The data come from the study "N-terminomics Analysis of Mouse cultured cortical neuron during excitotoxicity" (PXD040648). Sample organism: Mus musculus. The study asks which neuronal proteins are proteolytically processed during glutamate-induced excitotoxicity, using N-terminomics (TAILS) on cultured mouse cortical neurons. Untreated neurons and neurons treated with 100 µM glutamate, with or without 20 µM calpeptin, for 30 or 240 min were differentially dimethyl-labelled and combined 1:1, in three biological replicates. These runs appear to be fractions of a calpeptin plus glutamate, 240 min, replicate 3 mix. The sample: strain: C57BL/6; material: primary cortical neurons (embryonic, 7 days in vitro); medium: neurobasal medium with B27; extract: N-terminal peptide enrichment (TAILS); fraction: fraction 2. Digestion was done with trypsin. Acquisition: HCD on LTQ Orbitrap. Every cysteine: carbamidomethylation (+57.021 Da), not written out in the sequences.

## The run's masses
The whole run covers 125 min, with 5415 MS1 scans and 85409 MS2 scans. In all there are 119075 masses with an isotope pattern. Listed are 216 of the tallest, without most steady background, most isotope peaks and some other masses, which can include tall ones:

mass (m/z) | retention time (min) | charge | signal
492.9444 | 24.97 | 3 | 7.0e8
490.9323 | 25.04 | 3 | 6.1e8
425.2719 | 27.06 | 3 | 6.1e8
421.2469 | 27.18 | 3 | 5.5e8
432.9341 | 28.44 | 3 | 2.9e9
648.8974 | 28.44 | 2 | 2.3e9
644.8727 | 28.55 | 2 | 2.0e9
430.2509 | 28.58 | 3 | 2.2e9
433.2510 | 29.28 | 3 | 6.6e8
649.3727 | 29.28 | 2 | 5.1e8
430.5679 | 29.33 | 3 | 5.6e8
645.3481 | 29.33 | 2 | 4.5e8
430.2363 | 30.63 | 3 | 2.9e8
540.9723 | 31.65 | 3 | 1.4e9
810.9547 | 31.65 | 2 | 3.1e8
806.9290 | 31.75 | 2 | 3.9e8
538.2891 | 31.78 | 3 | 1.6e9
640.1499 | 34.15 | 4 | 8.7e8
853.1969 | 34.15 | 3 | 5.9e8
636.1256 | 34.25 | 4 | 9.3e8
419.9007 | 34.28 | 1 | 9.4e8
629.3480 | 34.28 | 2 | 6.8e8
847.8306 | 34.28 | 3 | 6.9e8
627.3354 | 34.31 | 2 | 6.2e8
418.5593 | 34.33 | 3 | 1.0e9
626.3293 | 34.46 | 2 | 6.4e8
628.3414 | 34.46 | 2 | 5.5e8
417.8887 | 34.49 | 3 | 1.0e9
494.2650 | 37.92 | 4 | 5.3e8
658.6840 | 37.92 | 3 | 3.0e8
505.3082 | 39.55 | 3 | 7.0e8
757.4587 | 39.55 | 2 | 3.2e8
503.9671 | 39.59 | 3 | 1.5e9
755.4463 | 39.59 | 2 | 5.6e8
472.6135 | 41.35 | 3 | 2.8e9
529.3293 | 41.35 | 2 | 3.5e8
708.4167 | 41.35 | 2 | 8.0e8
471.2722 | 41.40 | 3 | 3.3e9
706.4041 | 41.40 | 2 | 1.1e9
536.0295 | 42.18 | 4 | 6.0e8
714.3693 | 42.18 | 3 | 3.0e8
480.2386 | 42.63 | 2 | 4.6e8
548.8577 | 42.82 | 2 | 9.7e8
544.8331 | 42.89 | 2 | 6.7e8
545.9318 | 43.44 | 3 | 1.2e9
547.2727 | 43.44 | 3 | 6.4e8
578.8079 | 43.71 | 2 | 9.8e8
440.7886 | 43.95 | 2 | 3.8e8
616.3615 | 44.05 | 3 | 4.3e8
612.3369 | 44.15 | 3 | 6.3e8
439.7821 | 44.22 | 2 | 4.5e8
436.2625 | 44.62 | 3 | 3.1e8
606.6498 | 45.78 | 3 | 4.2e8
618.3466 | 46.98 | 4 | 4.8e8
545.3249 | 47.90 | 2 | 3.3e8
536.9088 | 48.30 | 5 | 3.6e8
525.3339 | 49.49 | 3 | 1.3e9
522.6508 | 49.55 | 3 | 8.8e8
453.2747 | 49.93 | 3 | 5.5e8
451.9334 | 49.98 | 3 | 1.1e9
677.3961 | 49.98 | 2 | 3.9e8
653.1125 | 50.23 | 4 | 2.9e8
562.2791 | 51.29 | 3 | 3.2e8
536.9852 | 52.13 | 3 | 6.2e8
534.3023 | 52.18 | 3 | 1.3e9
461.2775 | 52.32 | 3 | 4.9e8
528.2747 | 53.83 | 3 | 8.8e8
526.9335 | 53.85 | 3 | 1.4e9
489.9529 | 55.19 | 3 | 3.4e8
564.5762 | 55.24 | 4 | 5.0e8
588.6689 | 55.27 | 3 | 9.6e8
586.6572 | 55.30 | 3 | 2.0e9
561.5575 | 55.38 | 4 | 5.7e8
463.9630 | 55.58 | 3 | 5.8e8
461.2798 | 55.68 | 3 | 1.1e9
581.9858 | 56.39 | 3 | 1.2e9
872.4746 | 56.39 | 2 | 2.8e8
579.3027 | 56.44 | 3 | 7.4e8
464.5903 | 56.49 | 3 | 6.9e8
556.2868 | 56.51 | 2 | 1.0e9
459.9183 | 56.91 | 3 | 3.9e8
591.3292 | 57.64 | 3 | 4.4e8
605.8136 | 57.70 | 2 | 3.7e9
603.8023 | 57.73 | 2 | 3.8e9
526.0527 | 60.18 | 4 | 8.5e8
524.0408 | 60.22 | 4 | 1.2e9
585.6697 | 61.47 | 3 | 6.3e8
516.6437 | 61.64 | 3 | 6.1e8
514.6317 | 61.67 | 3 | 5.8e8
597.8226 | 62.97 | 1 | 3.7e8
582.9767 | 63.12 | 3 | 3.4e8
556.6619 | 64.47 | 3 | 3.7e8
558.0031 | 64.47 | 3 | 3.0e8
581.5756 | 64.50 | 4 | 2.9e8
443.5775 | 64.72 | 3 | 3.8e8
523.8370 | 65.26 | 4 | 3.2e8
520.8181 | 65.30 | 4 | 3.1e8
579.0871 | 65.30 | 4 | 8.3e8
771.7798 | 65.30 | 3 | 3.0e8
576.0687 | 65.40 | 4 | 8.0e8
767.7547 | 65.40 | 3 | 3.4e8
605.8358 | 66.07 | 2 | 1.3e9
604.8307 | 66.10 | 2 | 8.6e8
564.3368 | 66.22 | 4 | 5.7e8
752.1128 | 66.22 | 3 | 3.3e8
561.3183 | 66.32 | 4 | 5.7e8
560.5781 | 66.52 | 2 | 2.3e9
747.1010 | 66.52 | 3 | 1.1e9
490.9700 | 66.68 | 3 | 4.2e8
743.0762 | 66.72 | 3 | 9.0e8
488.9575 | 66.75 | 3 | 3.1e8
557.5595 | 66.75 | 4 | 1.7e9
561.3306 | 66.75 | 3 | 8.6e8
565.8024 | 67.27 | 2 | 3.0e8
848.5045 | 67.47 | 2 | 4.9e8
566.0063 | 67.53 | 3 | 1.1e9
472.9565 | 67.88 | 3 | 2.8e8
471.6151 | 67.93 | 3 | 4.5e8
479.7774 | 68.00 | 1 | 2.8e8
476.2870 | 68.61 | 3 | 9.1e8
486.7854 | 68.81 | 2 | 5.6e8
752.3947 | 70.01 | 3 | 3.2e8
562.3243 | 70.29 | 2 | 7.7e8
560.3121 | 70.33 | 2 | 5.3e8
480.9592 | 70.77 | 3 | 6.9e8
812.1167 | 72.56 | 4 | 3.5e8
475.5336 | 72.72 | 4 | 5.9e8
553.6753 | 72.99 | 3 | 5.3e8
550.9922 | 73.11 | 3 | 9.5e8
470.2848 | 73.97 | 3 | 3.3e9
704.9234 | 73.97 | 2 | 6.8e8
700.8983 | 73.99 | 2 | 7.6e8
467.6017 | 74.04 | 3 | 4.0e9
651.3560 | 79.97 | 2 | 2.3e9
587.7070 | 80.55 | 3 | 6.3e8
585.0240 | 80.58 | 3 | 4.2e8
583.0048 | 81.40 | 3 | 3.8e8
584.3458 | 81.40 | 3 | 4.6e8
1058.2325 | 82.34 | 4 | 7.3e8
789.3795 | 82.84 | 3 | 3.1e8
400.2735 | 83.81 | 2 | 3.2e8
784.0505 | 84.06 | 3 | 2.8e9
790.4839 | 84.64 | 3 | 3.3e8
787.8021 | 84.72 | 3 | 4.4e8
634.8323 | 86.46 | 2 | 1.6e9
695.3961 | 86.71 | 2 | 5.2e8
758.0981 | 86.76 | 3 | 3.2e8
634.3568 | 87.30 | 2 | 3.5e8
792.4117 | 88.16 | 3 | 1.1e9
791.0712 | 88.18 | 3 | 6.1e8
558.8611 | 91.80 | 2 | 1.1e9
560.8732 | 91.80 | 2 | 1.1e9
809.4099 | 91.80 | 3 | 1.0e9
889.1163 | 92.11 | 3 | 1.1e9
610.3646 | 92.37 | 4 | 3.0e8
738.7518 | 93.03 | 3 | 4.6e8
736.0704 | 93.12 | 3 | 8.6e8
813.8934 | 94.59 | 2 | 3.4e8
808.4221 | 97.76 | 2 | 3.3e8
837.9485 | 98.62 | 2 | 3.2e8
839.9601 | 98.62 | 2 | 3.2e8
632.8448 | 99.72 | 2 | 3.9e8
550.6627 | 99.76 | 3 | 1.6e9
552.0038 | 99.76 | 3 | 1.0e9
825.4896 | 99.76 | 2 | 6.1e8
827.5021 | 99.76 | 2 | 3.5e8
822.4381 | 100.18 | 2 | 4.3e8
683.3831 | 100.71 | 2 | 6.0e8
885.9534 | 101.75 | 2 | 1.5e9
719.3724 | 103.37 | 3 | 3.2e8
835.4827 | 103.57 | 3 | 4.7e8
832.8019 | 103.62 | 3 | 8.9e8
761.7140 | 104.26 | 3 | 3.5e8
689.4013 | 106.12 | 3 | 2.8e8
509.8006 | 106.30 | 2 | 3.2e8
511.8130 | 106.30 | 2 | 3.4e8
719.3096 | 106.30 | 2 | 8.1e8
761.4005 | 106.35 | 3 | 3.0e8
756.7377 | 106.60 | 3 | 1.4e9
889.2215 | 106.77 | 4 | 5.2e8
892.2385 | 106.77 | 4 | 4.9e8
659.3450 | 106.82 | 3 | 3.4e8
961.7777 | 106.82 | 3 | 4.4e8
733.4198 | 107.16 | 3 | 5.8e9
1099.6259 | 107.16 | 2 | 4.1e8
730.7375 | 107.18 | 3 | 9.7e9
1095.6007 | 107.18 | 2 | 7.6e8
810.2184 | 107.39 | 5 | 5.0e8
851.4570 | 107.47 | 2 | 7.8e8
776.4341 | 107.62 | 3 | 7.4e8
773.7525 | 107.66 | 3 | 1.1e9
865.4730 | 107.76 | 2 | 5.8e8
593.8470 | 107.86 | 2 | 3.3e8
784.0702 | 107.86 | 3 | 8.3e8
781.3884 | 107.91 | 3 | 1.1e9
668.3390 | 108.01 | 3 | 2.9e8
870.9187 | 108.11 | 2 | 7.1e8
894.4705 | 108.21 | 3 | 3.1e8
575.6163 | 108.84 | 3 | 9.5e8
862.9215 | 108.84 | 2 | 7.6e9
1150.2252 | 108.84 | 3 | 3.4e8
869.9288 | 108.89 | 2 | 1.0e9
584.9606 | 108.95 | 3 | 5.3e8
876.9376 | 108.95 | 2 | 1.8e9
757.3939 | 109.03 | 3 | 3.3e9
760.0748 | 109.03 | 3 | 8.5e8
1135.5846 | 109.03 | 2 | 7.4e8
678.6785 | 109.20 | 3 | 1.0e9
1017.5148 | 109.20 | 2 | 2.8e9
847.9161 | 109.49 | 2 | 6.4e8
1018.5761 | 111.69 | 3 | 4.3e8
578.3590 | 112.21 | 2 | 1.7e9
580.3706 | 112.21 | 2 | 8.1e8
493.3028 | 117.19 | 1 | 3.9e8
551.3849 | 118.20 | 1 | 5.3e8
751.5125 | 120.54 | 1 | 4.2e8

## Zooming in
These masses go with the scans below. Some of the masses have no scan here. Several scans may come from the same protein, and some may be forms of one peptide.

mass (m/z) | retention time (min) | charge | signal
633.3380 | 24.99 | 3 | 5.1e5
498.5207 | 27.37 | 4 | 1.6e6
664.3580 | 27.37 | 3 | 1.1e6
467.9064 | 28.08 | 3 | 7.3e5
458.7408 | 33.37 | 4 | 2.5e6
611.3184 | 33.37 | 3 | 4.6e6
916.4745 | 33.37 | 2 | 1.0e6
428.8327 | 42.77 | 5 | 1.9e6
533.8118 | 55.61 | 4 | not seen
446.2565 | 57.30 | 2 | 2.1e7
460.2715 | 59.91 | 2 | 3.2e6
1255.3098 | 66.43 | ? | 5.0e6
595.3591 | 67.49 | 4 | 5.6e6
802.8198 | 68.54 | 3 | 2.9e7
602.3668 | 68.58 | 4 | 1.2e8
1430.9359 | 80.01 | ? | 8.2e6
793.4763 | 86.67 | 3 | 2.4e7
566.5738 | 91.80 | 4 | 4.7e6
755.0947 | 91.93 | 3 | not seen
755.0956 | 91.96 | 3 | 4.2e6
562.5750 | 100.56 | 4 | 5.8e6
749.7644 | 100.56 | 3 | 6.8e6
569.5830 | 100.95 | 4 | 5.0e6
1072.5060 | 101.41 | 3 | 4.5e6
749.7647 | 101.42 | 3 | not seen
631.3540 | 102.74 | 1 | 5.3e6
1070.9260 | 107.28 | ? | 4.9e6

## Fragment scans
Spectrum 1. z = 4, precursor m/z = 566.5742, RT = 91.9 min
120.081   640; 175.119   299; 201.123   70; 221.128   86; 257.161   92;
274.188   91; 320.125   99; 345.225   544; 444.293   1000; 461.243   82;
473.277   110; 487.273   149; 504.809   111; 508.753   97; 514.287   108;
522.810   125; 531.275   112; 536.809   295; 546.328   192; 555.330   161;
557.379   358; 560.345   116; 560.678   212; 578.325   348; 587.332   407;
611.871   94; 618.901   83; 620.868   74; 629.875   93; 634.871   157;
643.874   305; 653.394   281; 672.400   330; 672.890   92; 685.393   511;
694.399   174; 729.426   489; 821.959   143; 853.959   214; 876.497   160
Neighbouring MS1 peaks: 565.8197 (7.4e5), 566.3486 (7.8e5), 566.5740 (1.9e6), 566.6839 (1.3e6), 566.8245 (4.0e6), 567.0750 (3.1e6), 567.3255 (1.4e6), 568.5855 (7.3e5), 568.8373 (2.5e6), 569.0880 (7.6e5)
What it could be:
  EIK[Dimethyl]DGK[Dimethyl]M[Oxidation]VVTLTFGDIVAVR - 0.85
Labelled peaks: y1 = 175.119, y2 = 274.188, y3 = 345.225, y4 = 444.293, y5 = 557.379, y6 = 672.400, y7 = 729.426, y8 = 876.497, b4 = 514.287, b8 2+ = 487.273, b9 2+ = 536.809, b10 2+ = 587.332, b11 2+ = 643.874, b12 2+ = 694.399, b15 2+ = 853.959, y2-NH3 = 257.161, b10-H2O 2+ = 578.325, b11-H2O 2+ = 634.871, b12-H2O 2+ = 685.393, VT internal = 201.123, FGD internal = 320.125, immonium F = 120.081

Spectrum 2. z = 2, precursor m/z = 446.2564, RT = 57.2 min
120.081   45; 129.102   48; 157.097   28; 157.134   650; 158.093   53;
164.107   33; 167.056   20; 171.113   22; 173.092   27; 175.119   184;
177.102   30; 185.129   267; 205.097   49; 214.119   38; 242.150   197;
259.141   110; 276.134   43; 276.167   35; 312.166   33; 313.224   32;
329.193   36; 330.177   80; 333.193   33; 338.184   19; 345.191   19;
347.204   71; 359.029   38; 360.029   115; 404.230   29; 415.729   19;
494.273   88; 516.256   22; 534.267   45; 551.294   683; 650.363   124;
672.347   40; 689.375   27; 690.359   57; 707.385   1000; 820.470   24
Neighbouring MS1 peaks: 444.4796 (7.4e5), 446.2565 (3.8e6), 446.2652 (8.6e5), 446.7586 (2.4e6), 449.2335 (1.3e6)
What it could be:
  ALGVGFATR - 0.99
Labelled peaks: y1 = 175.119, y2 = 276.167, y3 = 347.204, y4 = 494.273, y5 = 551.294, y6 = 650.363, y7 = 707.385, y8 = 820.470, b2 = 185.129, b3 = 242.150, y1-NH3 = 158.093, y2-NH3 = 259.141, y3-H2O = 329.193, y3-NH3 = 330.177, y5-NH3 = 534.267, y7-H2O = 689.375, y7-NH3 = 690.359, y7-H2O 2+ = 345.191, a2 = 157.134, GV-CO internal = 129.102, GV internal = 157.097, LG internal = 171.113, AT internal = 173.092, GF-CO internal = 177.102, GF internal = 205.097, GVG internal = 214.119, GFA internal = 276.134, immonium F = 120.081

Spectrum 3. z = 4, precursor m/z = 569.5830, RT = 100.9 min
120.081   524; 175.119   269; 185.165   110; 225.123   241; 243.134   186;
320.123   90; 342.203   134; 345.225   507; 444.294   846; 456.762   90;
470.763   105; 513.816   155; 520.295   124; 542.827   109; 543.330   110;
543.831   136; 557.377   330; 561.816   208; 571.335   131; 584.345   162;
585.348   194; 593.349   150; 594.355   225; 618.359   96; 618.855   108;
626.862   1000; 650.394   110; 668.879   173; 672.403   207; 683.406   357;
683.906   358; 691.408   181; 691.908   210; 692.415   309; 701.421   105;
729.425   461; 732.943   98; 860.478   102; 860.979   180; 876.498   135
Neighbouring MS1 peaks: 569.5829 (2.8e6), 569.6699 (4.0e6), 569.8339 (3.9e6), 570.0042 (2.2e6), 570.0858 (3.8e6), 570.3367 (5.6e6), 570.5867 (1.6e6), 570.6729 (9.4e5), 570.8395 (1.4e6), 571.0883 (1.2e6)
What it could be:
  [Dimethyl]-EIK[Dimethyl]DGK[Dimethyl]MVVTLTFGDIVAVR - 0.40
Labelled peaks: y1 = 175.119, y3 = 345.225, y4 = 444.294, y5 = 557.377, y6 = 672.403, y7 = 729.425, y8 = 876.498, b9 2+ = 542.827, b10 2+ = 593.349, b10-H2O 2+ = 584.345, b12-H2O 2+ = 691.408, b12-NH3 2+ = 691.908, FGD internal = 320.123, immonium F = 120.081, b9 2+ isotope = 543.330, b9 2+ 2nd isotope = 543.831, b12-NH3 2+ isotope = 692.415

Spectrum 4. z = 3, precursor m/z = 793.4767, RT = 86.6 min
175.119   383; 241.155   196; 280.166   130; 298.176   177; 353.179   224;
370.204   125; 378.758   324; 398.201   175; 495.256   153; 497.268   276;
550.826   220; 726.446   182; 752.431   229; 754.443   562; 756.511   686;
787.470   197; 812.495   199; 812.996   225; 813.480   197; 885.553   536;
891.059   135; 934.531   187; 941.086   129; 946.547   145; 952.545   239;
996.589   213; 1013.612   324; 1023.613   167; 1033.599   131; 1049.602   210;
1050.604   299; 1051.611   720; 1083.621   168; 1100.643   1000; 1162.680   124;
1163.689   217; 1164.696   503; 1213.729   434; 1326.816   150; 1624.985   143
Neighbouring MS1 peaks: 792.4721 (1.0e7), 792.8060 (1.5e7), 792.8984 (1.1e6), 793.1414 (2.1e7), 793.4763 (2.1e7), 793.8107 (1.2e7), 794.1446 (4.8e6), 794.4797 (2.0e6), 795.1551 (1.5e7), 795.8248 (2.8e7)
What it could be:
  QVGNVTK[Dimethyl]PTVIISQEGGK[Dimethyl]VVIR - 0.40
Labelled peaks: y1 = 175.119, y7 = 756.511, y7 2+ = 378.758, y8 = 885.553, y9 = 1013.612, y10 = 1100.643, y10 2+ = 550.826, y11 = 1213.729, y12 = 1326.816, y15 2+ = 812.495, y17 2+ = 941.086, b19 2+ = 996.589, y10-NH3 = 1083.621, prec-H2O 3+ = 787.470, PTV-H2O internal = 280.166, PTV internal = 298.176, y15 2+ isotope = 812.996

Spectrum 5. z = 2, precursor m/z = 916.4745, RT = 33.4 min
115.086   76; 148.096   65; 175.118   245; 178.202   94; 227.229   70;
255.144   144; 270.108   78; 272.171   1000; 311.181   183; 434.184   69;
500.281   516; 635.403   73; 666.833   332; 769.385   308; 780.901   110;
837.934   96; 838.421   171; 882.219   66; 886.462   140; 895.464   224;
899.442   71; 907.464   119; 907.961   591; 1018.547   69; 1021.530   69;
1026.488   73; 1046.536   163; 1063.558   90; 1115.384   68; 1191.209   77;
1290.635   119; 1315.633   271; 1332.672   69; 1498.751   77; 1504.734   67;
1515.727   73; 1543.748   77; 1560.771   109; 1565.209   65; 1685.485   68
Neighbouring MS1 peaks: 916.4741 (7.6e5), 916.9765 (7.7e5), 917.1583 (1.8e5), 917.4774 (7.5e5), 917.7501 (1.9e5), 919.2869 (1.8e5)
What it could be:
  GPRPIREAGEPGDVEPR - 0.90
Labelled peaks: y1 = 175.118, y2 = 272.171, y4 = 500.281, y7 = 769.385, y10 = 1026.488, b3 = 311.181, b10 = 1063.558, b13 = 1332.672, b13 2+ = 666.833, b15 = 1560.771, y2-NH3 = 255.144, y14-NH3 = 1504.734, b10-NH3 = 1046.536, b13-NH3 = 1315.633, b15-NH3 = 1543.748, prec-H2O 2+ = 907.464, prec-NH3 2+ = 907.961, PGD internal = 270.108

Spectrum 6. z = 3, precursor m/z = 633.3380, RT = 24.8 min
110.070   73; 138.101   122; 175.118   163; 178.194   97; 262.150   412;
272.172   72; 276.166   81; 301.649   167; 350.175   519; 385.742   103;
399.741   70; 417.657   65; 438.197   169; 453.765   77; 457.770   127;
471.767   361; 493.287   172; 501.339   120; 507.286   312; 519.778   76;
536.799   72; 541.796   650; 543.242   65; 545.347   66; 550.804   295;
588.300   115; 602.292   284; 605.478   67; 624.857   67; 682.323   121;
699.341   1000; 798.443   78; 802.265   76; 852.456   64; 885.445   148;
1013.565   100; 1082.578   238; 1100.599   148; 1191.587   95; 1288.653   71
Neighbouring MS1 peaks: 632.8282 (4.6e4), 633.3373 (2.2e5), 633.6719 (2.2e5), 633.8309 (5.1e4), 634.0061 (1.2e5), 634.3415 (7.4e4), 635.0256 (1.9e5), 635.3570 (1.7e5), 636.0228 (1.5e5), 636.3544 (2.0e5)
What it could be:
  TSK[Dimethyl]K[Dimethyl]PAESGASVPPQDSR - 0.85
Labelled peaks: y1 = 175.118, y2 = 262.150, y5 = 602.292, y5 2+ = 301.649, y6 = 699.341, y6 2+ = 350.175, y8 = 885.445, b4 = 501.339, b7 2+ = 399.741, b9 2+ = 471.767, b10 = 1013.565, b10 2+ = 507.286, b11 = 1100.599, b11 2+ = 550.804, y6-NH3 = 682.323, b11-H2O = 1082.578, b11-H2O 2+ = 541.796, PPQD internal = 438.197

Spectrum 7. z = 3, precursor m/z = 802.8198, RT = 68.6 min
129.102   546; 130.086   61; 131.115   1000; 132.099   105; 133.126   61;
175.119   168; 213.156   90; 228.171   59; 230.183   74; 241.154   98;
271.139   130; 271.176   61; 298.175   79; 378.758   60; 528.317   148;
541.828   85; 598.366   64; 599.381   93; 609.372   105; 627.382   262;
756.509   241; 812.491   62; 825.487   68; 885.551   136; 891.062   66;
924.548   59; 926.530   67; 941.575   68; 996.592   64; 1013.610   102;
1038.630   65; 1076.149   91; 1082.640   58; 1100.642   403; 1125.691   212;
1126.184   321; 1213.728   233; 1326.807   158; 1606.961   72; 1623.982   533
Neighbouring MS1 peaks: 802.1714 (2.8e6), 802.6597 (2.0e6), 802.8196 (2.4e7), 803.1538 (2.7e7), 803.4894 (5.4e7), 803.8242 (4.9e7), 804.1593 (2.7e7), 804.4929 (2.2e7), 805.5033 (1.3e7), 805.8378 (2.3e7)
What it could be:
  [Dimethyl]-QVGNVTK[Dimethyl]PTVIISQEGGK[Dimethyl]VVIR - 0.40
Labelled peaks: y1 = 175.119, y7 = 756.509, y7 2+ = 378.758, y8 = 885.551, y9 = 1013.610, y10 = 1100.642, y11 = 1213.728, y12 = 1326.807, y15 = 1623.982, y15 2+ = 812.491, y20 2+ = 1076.149, y21 2+ = 1125.691, y2-NH3 = 271.176, y9-NH3 = 996.592, y10-H2O = 1082.640, y11-H2O 2+ = 598.366, y15-NH3 = 1606.961, y19-H2O 2+ = 1038.630, a1 = 129.102, a2 = 228.171, VGN internal = 271.139, PTV internal = 298.175, y21 2+ isotope = 1126.184

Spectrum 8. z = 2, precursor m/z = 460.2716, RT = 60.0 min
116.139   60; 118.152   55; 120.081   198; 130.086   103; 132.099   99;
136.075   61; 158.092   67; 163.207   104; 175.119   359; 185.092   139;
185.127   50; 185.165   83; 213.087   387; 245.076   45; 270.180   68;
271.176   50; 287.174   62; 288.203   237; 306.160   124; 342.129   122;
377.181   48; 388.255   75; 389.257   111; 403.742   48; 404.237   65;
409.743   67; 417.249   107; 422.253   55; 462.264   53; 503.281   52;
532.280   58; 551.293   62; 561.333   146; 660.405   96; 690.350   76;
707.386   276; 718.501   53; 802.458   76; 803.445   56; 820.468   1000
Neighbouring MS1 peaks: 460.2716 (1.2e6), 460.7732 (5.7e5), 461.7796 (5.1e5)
Compared with scan 2, the neutral mass is about 28.03 Da heavier. The peaks in common include scan 2's y1, y5, y7 and y8. Shifted by that mass: scan 2's b3 to 270.180.
What it could be:
  [Dimethyl]-ALGVGFATR - 0.90
Labelled peaks: y1 = 175.119, y5 = 551.293, y7 = 707.386, y8 = 820.468, b3 = 270.180, y1-NH3 = 158.092, y8-H2O = 802.458, y8-NH3 = 803.445, a2 = 185.165, GFAT internal = 377.181, immonium F = 120.081

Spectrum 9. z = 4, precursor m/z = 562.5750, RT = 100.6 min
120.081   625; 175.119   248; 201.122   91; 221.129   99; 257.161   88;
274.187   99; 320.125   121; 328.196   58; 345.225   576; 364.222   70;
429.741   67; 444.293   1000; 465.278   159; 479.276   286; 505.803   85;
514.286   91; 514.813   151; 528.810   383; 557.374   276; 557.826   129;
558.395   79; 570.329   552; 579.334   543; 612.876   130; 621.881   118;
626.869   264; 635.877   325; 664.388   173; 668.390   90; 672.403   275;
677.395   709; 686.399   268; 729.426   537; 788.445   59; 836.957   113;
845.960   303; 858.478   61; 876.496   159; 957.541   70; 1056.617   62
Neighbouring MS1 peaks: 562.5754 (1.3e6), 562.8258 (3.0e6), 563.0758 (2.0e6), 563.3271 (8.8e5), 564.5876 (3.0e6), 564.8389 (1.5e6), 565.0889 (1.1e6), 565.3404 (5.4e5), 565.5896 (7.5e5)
Against scan 1, the neutral mass is about 16.00 Da lighter. The peaks in common include scan 1's y1, y2, y3, y4, y5, y6, y7 and y8. Shifted by that mass, divided by the ion's charge: scan 1's b8 2+ to 479.276, b9 2+ to 528.810, b10 2+ to 579.334, b11 2+ to 635.877, b12 2+ to 686.399.
What it could be:
  EIK[Dimethyl]DGK[Dimethyl]MVVTLTFGDIVAVR - 0.85
Labelled peaks: y1 = 175.119, y2 = 274.187, y3 = 345.225, y4 = 444.293, y5 = 557.374, y6 = 672.403, y7 = 729.426, y8 = 876.496, b4 = 514.286, b6 2+ = 364.222, b7 = 858.478, b7 2+ = 429.741, b8 = 957.541, b8 2+ = 479.276, b9 = 1056.617, b9 2+ = 528.810, b10 2+ = 579.334, b11 2+ = 635.877, b12 2+ = 686.399, b14 2+ = 788.445, b15 2+ = 845.960, y2-NH3 = 257.161, y3-NH3 = 328.196, b10-H2O 2+ = 570.329, b11-H2O 2+ = 626.869, b12-H2O 2+ = 677.395, b15-H2O 2+ = 836.957, VT internal = 201.122, FGD internal = 320.125, immonium F = 120.081

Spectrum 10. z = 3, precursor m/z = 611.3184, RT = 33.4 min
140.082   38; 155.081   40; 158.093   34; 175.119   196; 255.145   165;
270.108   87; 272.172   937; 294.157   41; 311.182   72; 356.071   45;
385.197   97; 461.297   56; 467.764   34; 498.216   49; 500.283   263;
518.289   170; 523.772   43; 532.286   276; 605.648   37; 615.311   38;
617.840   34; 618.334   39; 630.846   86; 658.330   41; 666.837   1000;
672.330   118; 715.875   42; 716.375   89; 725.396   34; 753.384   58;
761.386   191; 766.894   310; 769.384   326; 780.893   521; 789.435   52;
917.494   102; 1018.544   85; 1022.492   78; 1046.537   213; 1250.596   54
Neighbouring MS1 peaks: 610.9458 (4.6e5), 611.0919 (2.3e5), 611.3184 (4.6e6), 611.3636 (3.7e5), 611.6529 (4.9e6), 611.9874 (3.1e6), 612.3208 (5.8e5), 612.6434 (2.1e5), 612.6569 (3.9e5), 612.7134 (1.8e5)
Same neutral mass as scan 5, in a different charge state and at about the same time. Shared peaks include that scan's b3, b13 2+, y1, y2, y4 and y7.
What it could be:
  GPRPIREAGEPGDVEPR - 0.99
Labelled peaks: y1 = 175.119, y2 = 272.172, y4 = 500.283, y5 = 615.311, y6 = 672.330, y7 = 769.384, y7 2+ = 385.197, y14 2+ = 761.386, b2 = 155.081, b3 = 311.182, b9 2+ = 467.764, b10 2+ = 532.286, b13 2+ = 666.837, b14 2+ = 716.375, b15 2+ = 780.893, y1-NH3 = 158.093, y2-NH3 = 255.145, b3-NH3 = 294.157, b7-NH3 = 789.435, b9-NH3 = 917.494, b10-NH3 = 1046.537, b10-NH3 2+ = 523.772, b13-NH3 2+ = 658.330, prec-NH3 3+ = 605.648, PGD internal = 270.108, PGDVE internal = 498.216

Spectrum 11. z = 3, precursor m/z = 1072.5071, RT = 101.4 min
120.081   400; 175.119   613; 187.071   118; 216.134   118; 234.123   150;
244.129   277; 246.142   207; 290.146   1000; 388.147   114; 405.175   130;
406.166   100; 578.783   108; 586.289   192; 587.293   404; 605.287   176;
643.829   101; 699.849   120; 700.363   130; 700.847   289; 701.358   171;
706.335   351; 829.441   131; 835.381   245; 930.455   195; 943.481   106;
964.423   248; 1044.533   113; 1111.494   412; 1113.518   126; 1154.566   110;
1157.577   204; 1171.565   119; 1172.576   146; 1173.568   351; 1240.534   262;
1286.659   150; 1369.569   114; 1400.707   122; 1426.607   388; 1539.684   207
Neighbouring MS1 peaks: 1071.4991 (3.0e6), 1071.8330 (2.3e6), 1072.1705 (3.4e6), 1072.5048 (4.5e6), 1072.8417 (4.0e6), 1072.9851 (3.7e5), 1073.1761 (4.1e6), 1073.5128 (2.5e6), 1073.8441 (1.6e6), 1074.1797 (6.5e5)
What it could be:
  [Dimethyl:2H(4)]-TQCTFK[Dimethyl:2H(4)]NTEINFQLGEEFEETSIDDR - 0.90
Labelled peaks: y1 = 175.119, y2 = 290.146, y3 = 405.175, y5 = 605.287, y6 = 706.335, y7 = 835.381, y8 = 964.423, y9 = 1111.494, y10 = 1240.534, y11 = 1369.569, y12 = 1426.607, y13 = 1539.684, b11 2+ = 701.358, y3-NH3 = 388.147, b9-NH3 = 1157.577, GE internal = 187.071, immonium F = 120.081

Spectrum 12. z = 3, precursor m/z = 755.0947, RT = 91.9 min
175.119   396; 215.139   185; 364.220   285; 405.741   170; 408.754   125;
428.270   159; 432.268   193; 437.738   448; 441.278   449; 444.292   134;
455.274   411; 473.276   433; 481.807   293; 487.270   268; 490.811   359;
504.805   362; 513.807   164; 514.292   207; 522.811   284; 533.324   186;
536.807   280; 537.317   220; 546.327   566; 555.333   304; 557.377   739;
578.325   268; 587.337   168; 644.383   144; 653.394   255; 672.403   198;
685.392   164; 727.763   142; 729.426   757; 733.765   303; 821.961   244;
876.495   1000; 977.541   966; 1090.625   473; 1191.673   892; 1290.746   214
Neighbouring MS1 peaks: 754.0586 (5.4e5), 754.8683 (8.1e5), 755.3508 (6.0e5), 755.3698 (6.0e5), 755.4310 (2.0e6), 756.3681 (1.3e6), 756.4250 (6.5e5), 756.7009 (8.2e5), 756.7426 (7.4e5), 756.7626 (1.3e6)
Same neutral mass as scan 1, at another charge and at about the same time. The peaks in common include that scan's b8 2+, b9 2+, y1, y4, y5, y6, y7 and y8.
What it could be:
  EIK[Dimethyl]DGK[Dimethyl]M[Oxidation]VVTLTFGDIVAVR - 0.85
Labelled peaks: y1 = 175.119, y4 = 444.292, y5 = 557.377, y6 = 672.403, y7 = 729.426, y8 = 876.495, y9 = 977.541, y10 = 1090.625, y11 = 1191.673, y12 = 1290.746, b4 = 514.292, b6 2+ = 364.220, b7 2+ = 437.738, b8 2+ = 487.270, b9 2+ = 536.807, b10-H2O 2+ = 578.325, b12-H2O 2+ = 685.392, a2 = 215.139, prec-CH4SO 3+ = 733.765

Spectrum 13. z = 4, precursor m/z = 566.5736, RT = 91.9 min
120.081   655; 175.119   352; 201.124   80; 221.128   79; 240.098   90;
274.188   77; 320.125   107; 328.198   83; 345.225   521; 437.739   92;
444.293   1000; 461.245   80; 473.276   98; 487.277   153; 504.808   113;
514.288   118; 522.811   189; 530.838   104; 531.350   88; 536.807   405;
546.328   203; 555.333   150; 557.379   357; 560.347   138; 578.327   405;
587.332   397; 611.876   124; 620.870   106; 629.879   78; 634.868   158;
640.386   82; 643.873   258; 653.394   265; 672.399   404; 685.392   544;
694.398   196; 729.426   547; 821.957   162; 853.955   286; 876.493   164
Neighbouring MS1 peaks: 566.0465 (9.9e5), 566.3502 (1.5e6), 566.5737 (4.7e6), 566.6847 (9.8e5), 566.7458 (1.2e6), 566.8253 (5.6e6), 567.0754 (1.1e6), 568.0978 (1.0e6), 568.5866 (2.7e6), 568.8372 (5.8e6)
Same precursor as scan 1 and at about the same time. Recurring here: scan 1's y1, y2, y3, y4, y5, y6, y7 and y8.
What it could be:
  EIK[Dimethyl]DGK[Dimethyl]M[Oxidation]VVTLTFGDIVAVR - 0.85
Labelled peaks: y1 = 175.119, y2 = 274.188, y3 = 345.225, y4 = 444.293, y5 = 557.379, y6 = 672.399, y7 = 729.426, y8 = 876.493, b4 = 514.288, b7 2+ = 437.739, b8 2+ = 487.277, b9 2+ = 536.807, b10 2+ = 587.332, b11 2+ = 643.873, b12 2+ = 694.398, b15 2+ = 853.955, y3-NH3 = 328.198, b10-H2O 2+ = 578.327, b11-H2O 2+ = 634.868, b12-H2O 2+ = 685.392, VT internal = 201.124, FGD internal = 320.125, immonium F = 120.081

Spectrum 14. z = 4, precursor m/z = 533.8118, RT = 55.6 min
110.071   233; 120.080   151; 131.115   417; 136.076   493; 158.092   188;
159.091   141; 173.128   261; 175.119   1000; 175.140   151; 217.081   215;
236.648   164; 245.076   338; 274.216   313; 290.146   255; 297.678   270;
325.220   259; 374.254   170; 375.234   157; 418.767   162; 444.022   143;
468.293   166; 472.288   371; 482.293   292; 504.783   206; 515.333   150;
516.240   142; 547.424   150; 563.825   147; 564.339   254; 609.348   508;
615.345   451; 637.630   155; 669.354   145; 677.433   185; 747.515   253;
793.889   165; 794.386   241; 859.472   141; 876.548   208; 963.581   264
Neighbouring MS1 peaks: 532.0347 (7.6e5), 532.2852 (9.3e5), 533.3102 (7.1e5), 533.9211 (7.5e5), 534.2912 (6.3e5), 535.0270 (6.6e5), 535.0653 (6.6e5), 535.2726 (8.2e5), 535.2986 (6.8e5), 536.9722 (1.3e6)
What it could be:
  [Dimethyl:2H(4)]-QMK[Dimethyl:2H(4)]NIVNNYSEAEIK[Dimethyl:2H(4)]VR - 0.40
Labelled peaks: y1 = 175.119, y4 = 547.424, y4 2+ = 274.216, y6 2+ = 374.254, y7 = 876.548, y8 = 963.581, y8 2+ = 482.293, y9 2+ = 563.825, y1-NH3 = 158.092, y11-NH3 2+ = 669.354, immonium Y = 136.076

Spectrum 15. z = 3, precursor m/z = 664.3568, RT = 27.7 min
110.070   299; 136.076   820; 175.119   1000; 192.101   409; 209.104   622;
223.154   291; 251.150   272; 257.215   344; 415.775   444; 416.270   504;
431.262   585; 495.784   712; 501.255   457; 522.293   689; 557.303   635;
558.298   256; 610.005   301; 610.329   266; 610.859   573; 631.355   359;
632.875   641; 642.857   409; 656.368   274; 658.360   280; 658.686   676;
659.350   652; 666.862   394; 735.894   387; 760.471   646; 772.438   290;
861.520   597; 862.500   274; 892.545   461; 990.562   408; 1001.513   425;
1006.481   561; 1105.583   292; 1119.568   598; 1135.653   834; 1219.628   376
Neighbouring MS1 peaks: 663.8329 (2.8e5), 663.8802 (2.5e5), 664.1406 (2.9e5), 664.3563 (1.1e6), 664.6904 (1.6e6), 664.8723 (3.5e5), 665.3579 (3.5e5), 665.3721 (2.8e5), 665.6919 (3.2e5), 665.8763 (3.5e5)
What it could be:
  YTTK[Dimethyl]HLNDETTSK[Dimethyl]QIR - 0.80
Labelled peaks: y1 = 175.119, y6 = 760.471, y7 = 861.520, y7 2+ = 431.262, y8 = 990.562, y8 2+ = 495.784, y9 = 1105.583, y10 = 1219.628, y11 2+ = 666.862, y15 3+ = 610.005, b4 = 522.293, b5 = 659.350, b6 = 772.438, b8 = 1001.513, b8 2+ = 501.255, a5 = 631.355, prec-H2O 3+ = 658.360, prec-NH3 3+ = 658.686, HL-CO internal = 223.154, HL internal = 251.150, immonium H = 110.070, immonium Y = 136.076

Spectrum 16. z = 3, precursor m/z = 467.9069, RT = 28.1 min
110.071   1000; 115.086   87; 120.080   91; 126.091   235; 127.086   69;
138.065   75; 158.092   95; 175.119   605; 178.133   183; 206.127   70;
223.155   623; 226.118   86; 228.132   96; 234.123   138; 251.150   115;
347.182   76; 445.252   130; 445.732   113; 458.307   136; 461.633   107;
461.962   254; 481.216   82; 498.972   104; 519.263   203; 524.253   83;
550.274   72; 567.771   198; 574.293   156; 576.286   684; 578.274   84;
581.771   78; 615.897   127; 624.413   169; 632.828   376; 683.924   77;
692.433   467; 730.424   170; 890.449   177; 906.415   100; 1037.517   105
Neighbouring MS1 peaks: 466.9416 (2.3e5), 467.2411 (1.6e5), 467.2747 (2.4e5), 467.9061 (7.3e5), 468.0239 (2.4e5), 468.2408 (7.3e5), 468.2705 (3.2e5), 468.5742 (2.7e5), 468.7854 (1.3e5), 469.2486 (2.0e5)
What it could be:
  HINFCK[Dimethyl]EQAAR - 0.90
Labelled peaks: y1 = 175.119, y4 = 445.252, y5 = 574.293, y6 = 730.424, y7 = 890.449, y7 2+ = 445.732, y8 = 1037.517, y8 2+ = 519.263, y9 2+ = 576.286, y10 2+ = 632.828, b2 = 251.150, y1-NH3 = 158.092, y9-NH3 2+ = 567.771, b3-H2O = 347.182, a2 = 223.155, IN internal = 228.132, NFCK[Dimethyl] internal = 578.274, immonium H = 110.071, immonium F = 120.080

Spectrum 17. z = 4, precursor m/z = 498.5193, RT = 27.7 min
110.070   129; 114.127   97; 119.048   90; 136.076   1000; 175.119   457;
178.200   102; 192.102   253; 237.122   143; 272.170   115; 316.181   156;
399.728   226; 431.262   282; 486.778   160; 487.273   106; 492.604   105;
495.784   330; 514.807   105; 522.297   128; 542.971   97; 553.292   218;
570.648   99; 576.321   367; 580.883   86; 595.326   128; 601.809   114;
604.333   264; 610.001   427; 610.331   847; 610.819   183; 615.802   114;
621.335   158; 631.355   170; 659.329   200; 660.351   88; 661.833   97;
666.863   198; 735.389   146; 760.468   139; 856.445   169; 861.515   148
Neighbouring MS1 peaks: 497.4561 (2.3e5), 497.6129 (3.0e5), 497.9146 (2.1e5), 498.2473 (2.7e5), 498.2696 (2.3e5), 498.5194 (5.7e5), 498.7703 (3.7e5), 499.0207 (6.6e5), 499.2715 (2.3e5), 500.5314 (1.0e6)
What it could be:
  YTTK[Dimethyl]HLNDETTSK[Dimethyl]QIR - 0.85
Labelled peaks: y1 = 175.119, y6 = 760.468, y7 = 861.515, y7 2+ = 431.262, y8 2+ = 495.784, y9 2+ = 553.292, y11 2+ = 666.863, y12 2+ = 735.389, y14 3+ = 576.321, y15 3+ = 610.001, b4 = 522.297, y8-H2O 2+ = 486.778, y8-NH3 2+ = 487.273, y10-NH3 2+ = 601.809, a2 = 237.122, immonium H = 110.070, immonium Y = 136.076, y15 3+ isotope = 610.331

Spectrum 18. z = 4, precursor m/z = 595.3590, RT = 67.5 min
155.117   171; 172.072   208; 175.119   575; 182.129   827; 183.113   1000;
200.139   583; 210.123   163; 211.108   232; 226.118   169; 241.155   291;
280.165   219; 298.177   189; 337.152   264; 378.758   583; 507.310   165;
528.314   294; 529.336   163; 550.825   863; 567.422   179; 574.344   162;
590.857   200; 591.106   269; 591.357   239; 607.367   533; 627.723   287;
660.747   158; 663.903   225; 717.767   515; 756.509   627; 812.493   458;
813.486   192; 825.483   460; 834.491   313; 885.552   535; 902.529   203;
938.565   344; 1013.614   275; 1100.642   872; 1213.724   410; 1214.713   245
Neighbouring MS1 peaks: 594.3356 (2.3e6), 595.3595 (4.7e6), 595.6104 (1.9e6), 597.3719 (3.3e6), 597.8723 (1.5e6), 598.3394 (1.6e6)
What it could be:
  QVGNVTK[Dimethyl]PTVIISQEGGK[Dimethyl]VVIR - 0.80
Labelled peaks: y1 = 175.119, y7 = 756.509, y7 2+ = 378.758, y8 = 885.552, y9 = 1013.614, y9 2+ = 507.310, y10 = 1100.642, y10 2+ = 550.825, y11 = 1213.724, y11 2+ = 607.367, y12 2+ = 663.903, y15 2+ = 812.493, y17 3+ = 627.723, y18 3+ = 660.747, y20 3+ = 717.767, b2-H2O = 210.123, b2-NH3 = 211.108, b8-H2O = 834.491, b11-H2O 2+ = 574.344, a2 = 200.139, prec-H2O 4+ = 590.857, prec-NH3 4+ = 591.106, GN internal = 172.072, PTV-H2O internal = 280.165, PTV internal = 298.177, prec-NH3 4+ isotope = 591.357

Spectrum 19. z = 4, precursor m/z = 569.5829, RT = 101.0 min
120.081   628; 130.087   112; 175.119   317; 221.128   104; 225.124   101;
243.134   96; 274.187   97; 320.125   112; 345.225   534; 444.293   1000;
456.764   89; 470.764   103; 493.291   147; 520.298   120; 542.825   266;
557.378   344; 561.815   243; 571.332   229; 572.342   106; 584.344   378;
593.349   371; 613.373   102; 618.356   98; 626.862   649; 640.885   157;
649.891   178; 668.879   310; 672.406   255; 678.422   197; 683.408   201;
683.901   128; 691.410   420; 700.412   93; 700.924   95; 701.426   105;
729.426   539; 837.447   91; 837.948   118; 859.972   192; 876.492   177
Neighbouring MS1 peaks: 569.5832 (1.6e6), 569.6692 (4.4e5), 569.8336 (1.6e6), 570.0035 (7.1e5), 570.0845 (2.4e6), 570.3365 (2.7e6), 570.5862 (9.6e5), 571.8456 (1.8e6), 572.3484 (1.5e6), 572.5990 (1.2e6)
Relative to scan 9, the neutral mass is about 28.03 Da heavier. The peaks in common include scan 9's y1, y2, y3, y4, y5, y6, y7 and y8. Shifted by that mass, divided by the ion's charge: scan 9's b8 2+ to 493.291, b9 2+ to 542.825, b10 2+ to 593.349, b11 2+ to 649.891, b12 2+ to 700.412.
What it could be:
  [Dimethyl]-EIK[Dimethyl]DGK[Dimethyl]MVVTLTFGDIVAVR - 0.90
Labelled peaks: y1 = 175.119, y2 = 274.187, y3 = 345.225, y4 = 444.293, y5 = 557.378, y6 = 672.406, y7 = 729.426, y8 = 876.492, b8 2+ = 493.291, b9 2+ = 542.825, b10 2+ = 593.349, b11 2+ = 649.891, b12 2+ = 700.412, b15 2+ = 859.972, b10-H2O 2+ = 584.344, b11-H2O 2+ = 640.885, b12-H2O 2+ = 691.410, a1 = 130.087, FGD internal = 320.125, immonium F = 120.081

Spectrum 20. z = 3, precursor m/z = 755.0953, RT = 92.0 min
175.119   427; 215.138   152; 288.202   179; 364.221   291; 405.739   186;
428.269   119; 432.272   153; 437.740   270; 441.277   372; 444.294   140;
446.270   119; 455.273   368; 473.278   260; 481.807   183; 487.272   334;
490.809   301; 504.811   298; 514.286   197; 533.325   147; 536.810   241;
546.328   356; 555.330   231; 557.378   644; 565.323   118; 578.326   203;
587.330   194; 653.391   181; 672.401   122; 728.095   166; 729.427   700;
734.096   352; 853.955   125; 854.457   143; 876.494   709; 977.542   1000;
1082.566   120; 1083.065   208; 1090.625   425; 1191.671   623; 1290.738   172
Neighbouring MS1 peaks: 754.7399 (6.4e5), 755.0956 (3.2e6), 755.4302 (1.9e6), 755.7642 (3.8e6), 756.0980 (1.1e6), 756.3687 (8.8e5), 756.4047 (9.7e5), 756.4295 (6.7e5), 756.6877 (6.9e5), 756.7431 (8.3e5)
Same neutral mass as scan 13, in a different charge state and at about the same time. Shared peaks include that scan's b10 2+, b15 2+, y1, y4, y5, y6, y7 and y8.
What it could be:
  EIK[Dimethyl]DGK[Dimethyl]M[Oxidation]VVTLTFGDIVAVR - 0.85
Labelled peaks: y1 = 175.119, y4 = 444.294, y5 = 557.378, y6 = 672.401, y7 = 729.427, y8 = 876.494, y9 = 977.542, y10 = 1090.625, y11 = 1191.671, y12 = 1290.738, b4 = 514.286, b6 2+ = 364.221, b7 2+ = 437.740, b8 2+ = 487.272, b9 2+ = 536.810, b10 2+ = 587.330, b15 2+ = 853.955, b10-H2O 2+ = 578.326, a2 = 215.138, b15 2+ isotope = 854.457

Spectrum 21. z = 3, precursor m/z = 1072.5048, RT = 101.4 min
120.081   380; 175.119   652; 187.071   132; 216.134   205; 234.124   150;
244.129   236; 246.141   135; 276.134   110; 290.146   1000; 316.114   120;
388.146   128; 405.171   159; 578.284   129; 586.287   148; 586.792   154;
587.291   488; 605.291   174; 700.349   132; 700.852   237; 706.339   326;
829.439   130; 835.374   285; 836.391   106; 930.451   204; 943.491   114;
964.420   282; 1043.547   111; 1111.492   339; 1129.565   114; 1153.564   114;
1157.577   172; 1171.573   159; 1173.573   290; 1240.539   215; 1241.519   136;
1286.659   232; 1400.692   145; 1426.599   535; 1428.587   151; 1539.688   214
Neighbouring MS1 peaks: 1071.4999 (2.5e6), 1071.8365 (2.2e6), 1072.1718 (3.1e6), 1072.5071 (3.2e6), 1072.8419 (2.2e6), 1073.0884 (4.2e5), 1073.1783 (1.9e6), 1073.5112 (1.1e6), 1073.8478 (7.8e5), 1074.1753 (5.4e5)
What it could be:
  [Dimethyl:2H(4)]-TQCTFK[Dimethyl:2H(4)]NTEINFQLGEEFEETSIDDR - 0.40
Labelled peaks: y1 = 175.119, y2 = 290.146, y3 = 405.171, y5 = 605.291, y6 = 706.339, y7 = 835.374, y8 = 964.420, y9 = 1111.492, y10 = 1240.539, y12 = 1426.599, y13 = 1539.688, y3-NH3 = 388.146, b9-NH3 = 1157.577, GE internal = 187.071, FQ internal = 276.134, GEE internal = 316.114, immonium F = 120.081

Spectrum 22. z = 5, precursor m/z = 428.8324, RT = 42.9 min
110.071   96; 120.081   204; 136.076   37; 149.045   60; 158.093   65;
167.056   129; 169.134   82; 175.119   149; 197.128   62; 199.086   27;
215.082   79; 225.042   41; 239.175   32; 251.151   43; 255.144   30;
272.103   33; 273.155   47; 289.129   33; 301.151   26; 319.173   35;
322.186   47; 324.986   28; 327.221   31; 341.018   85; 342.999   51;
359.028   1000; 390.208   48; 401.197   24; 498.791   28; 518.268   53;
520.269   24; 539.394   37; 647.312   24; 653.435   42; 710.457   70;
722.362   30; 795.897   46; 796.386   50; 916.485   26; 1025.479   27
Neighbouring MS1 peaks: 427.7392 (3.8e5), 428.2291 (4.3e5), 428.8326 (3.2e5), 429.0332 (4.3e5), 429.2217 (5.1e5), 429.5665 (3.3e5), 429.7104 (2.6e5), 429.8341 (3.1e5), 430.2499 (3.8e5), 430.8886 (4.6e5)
What it could be:
  [Dimethyl:2H(4)]-APVLHFYVRPSGHEGAASGR - 0.40
Labelled peaks: y1 = 175.119, y3 = 319.173, y4 = 390.208, y6 = 518.268, y7 = 647.312, y11 = 1025.479, y14 2+ = 722.362, y15 2+ = 795.897, y1-NH3 = 158.093, immonium H = 110.071, immonium F = 120.081, immonium Y = 136.076

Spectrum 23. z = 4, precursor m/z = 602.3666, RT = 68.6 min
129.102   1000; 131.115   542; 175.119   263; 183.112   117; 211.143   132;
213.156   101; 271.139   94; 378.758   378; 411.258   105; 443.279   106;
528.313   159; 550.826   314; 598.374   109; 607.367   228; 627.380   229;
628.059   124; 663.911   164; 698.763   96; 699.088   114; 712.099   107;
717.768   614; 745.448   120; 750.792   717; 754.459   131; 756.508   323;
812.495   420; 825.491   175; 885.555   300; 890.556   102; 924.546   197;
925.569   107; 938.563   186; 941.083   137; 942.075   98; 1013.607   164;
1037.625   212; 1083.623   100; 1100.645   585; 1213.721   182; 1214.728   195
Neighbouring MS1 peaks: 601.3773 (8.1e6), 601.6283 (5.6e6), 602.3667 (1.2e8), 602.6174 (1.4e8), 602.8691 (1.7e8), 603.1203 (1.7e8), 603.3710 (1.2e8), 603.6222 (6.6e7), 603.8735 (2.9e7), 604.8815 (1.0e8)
What it could be:
  [Dimethyl]-QVGNVTK[Dimethyl]PTVIISQEGGK[Dimethyl]VVIR - 0.90
Labelled peaks: y1 = 175.119, y7 = 756.508, y7 2+ = 378.758, y8 = 885.555, y8 2+ = 443.279, y9 = 1013.607, y10 = 1100.645, y10 2+ = 550.826, y11 = 1213.721, y11 2+ = 607.367, y12 2+ = 663.911, y15 2+ = 812.495, y16 2+ = 890.556, y17 2+ = 941.083, y19 3+ = 698.763, y20 3+ = 717.768, y21 3+ = 750.792, y10-NH3 = 1083.623, a1 = 129.102, VGN internal = 271.139, PTVI internal = 411.258, y11 isotope = 1214.728

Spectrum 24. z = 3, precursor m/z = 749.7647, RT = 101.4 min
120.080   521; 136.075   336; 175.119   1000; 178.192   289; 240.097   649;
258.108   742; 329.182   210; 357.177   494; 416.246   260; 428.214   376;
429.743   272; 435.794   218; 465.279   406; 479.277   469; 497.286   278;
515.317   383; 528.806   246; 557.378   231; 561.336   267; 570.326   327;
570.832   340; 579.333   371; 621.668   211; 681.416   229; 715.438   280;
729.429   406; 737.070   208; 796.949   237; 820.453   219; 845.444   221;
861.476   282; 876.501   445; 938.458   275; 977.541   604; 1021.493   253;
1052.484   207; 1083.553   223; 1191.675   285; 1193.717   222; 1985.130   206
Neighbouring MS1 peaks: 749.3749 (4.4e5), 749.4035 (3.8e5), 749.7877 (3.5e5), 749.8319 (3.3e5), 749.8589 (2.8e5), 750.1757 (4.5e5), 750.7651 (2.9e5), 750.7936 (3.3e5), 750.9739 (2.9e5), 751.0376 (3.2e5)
What it could be:
  EIK[Dimethyl]DGK[Dimethyl]MVVTLTFGDIVAVR - 0.35
Labelled peaks: y1 = 175.119, y5 = 557.378, y7 = 729.429, y8 = 876.501, y9 = 977.541, y11 = 1191.675, b7 2+ = 429.743, b8 2+ = 479.277, b9 2+ = 528.806, b10 2+ = 579.333, b10-H2O 2+ = 570.326, K[Dimethyl]DG internal = 329.182, immonium F = 120.080, b10-H2O 2+ isotope = 570.832

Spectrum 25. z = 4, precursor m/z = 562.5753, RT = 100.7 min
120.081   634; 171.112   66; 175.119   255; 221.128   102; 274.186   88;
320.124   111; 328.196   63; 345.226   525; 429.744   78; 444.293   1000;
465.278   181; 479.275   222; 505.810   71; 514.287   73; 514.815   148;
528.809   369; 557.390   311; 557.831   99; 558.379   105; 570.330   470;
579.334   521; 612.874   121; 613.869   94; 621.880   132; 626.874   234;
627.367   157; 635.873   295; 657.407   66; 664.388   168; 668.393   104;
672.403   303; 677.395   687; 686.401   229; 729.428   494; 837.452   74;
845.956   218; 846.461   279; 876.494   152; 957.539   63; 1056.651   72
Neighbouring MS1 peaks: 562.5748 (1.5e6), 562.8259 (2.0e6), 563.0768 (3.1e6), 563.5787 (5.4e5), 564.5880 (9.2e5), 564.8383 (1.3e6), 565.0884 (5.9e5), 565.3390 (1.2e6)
The same precursor as scan 9 and at about the same time. The peaks in common include that scan's b15 2+, y1, y2, y3, y4, y6, y7 and y8.
What it could be:
  EIK[Dimethyl]DGK[Dimethyl]MVVTLTFGDIVAVR - 0.85
Labelled peaks: y1 = 175.119, y2 = 274.186, y3 = 345.226, y4 = 444.293, y6 = 672.403, y7 = 729.428, y8 = 876.494, b4 = 514.287, b7 2+ = 429.744, b8 = 957.539, b8 2+ = 479.275, b9 2+ = 528.809, b10 2+ = 579.334, b11 2+ = 635.873, b12 2+ = 686.401, b15 2+ = 845.956, y3-NH3 = 328.196, b10-H2O 2+ = 570.330, b11-H2O 2+ = 626.874, b11-NH3 2+ = 627.367, b12-H2O 2+ = 677.395, b15-NH3 2+ = 837.452, VA internal = 171.112, FGD internal = 320.124, immonium F = 120.081, b15 2+ isotope = 846.461

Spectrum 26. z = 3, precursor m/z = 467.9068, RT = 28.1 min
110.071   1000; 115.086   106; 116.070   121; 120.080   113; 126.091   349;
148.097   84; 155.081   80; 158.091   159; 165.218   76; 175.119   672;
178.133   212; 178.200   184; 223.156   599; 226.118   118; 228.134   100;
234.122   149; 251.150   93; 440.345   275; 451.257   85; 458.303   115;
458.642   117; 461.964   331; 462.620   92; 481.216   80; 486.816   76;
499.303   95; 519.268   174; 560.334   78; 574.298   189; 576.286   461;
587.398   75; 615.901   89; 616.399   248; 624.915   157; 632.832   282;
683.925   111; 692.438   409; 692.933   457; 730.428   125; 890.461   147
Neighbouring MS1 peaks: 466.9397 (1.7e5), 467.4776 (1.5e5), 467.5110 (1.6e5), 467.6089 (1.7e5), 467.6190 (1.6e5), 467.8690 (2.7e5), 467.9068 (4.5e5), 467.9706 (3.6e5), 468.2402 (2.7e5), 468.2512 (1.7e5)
Same precursor as scan 16 and at about the same time. The peaks in common include scan 16's b2, y1, y5, y6, y7, y8 2+, y9 2+ and y10 2+.
What it could be:
  HINFCK[Dimethyl]EQAAR - 0.90
Labelled peaks: y1 = 175.119, y5 = 574.298, y6 = 730.428, y7 = 890.461, y8 2+ = 519.268, y9 2+ = 576.286, y10 2+ = 632.832, b2 = 251.150, y1-NH3 = 158.091, a2 = 223.156, immonium H = 110.071, immonium F = 120.080

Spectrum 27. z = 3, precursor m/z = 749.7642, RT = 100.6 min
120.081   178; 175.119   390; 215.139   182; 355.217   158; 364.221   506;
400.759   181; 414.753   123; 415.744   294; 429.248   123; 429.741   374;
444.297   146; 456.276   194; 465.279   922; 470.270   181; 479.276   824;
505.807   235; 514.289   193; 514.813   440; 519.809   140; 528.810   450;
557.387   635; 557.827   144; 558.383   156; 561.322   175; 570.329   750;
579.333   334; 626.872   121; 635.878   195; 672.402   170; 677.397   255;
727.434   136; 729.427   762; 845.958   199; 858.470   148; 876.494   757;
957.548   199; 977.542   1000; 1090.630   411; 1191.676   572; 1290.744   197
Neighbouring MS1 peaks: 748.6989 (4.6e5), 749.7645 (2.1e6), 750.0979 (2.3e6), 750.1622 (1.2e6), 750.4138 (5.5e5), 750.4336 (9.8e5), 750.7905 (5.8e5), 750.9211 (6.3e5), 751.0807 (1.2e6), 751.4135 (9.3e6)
The same neutral mass as scan 9, at another charge and at about the same time. Recurring here: scan 9's b10 2+, b11 2+, b15 2+, y1, y4, y6, y7 and y8.
What it could be:
  EIK[Dimethyl]DGK[Dimethyl]MVVTLTFGDIVAVR - 0.85
Labelled peaks: y1 = 175.119, y4 = 444.297, y6 = 672.402, y7 = 729.427, y8 = 876.494, y9 = 977.542, y10 = 1090.630, y11 = 1191.676, y12 = 1290.744, b4 = 514.289, b6 = 727.434, b6 2+ = 364.221, b7 = 858.470, b7 2+ = 429.741, b8 = 957.548, b8 2+ = 479.276, b9 2+ = 528.810, b10 2+ = 579.333, b11 2+ = 635.878, b15 2+ = 845.958, b6-H2O 2+ = 355.217, b8-H2O 2+ = 470.270, b9-H2O 2+ = 519.809, b10-H2O 2+ = 570.329, b11-H2O 2+ = 626.872, b12-H2O 2+ = 677.397, a2 = 215.139, immonium F = 120.081

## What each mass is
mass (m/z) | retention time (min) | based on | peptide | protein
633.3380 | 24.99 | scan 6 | TSK[Dimethyl]K[Dimethyl]PAESGASVPPQDSR | Epn2
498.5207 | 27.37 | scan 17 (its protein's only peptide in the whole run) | YTTK[Dimethyl]HLNDETTSK[Dimethyl]QIR | Cyrib (rests on one peptide)
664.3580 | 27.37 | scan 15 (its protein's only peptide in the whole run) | YTTK[Dimethyl]HLNDETTSK[Dimethyl]QIR (uncertain) | Cyrib, if the peptide is right (rests on one peptide)
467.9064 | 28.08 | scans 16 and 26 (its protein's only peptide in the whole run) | HINFCK[Dimethyl]EQAAR | Zc2hc1a (rests on one peptide)
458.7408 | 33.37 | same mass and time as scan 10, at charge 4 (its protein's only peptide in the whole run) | GPRPIREAGEPGDVEPR | G3bp1 (rests on one peptide)
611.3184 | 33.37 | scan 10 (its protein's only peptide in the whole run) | GPRPIREAGEPGDVEPR | G3bp1 (rests on one peptide)
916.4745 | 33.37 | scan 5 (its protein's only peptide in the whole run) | GPRPIREAGEPGDVEPR | G3bp1 (rests on one peptide)
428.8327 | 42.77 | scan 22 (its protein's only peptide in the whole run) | [Dimethyl:2H(4)]-APVLHFYVRPSGHEGAASGR (only a guess) | Pfas, if the peptide is right (rests on one peptide)
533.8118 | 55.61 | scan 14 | [Dimethyl:2H(4)]-QMK[Dimethyl:2H(4)]NIVNNYSEAEIK[Dimethyl:2H(4)]VR (only a guess) | Epn2, if the peptide is right
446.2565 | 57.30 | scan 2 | ALGVGFATR | Fabp7
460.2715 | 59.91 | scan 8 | [Dimethyl]-ALGVGFATR | Fabp7
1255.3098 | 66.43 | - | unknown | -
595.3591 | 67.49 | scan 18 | QVGNVTK[Dimethyl]PTVIISQEGGK[Dimethyl]VVIR (uncertain) | Fabp7, if the peptide is right
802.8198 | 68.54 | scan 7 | [Dimethyl]-QVGNVTK[Dimethyl]PTVIISQEGGK[Dimethyl]VVIR (only a guess) | Fabp7, if the peptide is right
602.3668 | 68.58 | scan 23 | [Dimethyl]-QVGNVTK[Dimethyl]PTVIISQEGGK[Dimethyl]VVIR | Fabp7
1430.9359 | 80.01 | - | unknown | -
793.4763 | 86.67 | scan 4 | QVGNVTK[Dimethyl]PTVIISQEGGK[Dimethyl]VVIR (only a guess) | Fabp7, if the peptide is right
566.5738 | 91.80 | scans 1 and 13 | EIK[Dimethyl]DGK[Dimethyl]M[Oxidation]VVTLTFGDIVAVR | Fabp7
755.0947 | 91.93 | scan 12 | EIK[Dimethyl]DGK[Dimethyl]M[Oxidation]VVTLTFGDIVAVR | Fabp7
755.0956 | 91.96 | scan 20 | EIK[Dimethyl]DGK[Dimethyl]M[Oxidation]VVTLTFGDIVAVR | Fabp7
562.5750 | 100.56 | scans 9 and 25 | EIK[Dimethyl]DGK[Dimethyl]MVVTLTFGDIVAVR | Fabp7
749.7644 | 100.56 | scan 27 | EIK[Dimethyl]DGK[Dimethyl]MVVTLTFGDIVAVR | Fabp7
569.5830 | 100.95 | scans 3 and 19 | [Dimethyl]-EIK[Dimethyl]DGK[Dimethyl]MVVTLTFGDIVAVR | Fabp7
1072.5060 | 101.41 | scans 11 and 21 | [Dimethyl:2H(4)]-TQCTFK[Dimethyl:2H(4)]NTEINFQLGEEFEETSIDDR | Fabp7
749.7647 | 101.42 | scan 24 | EIK[Dimethyl]DGK[Dimethyl]MVVTLTFGDIVAVR (only a guess) | Fabp7, if the peptide is right
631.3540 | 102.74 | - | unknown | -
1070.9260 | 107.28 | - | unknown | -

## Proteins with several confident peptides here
- Scans 1, 2, 8, 9, 11, 12, 13, 19, 20, 23, 25 and 27: 4 peptides of Fatty acid-binding protein, brain (Fabp7, P51880). These scans cover residues 23-79 and 108-127 of its 132 residues. Scans 3, 4, 7, 18, 21 and 24 may belong here too.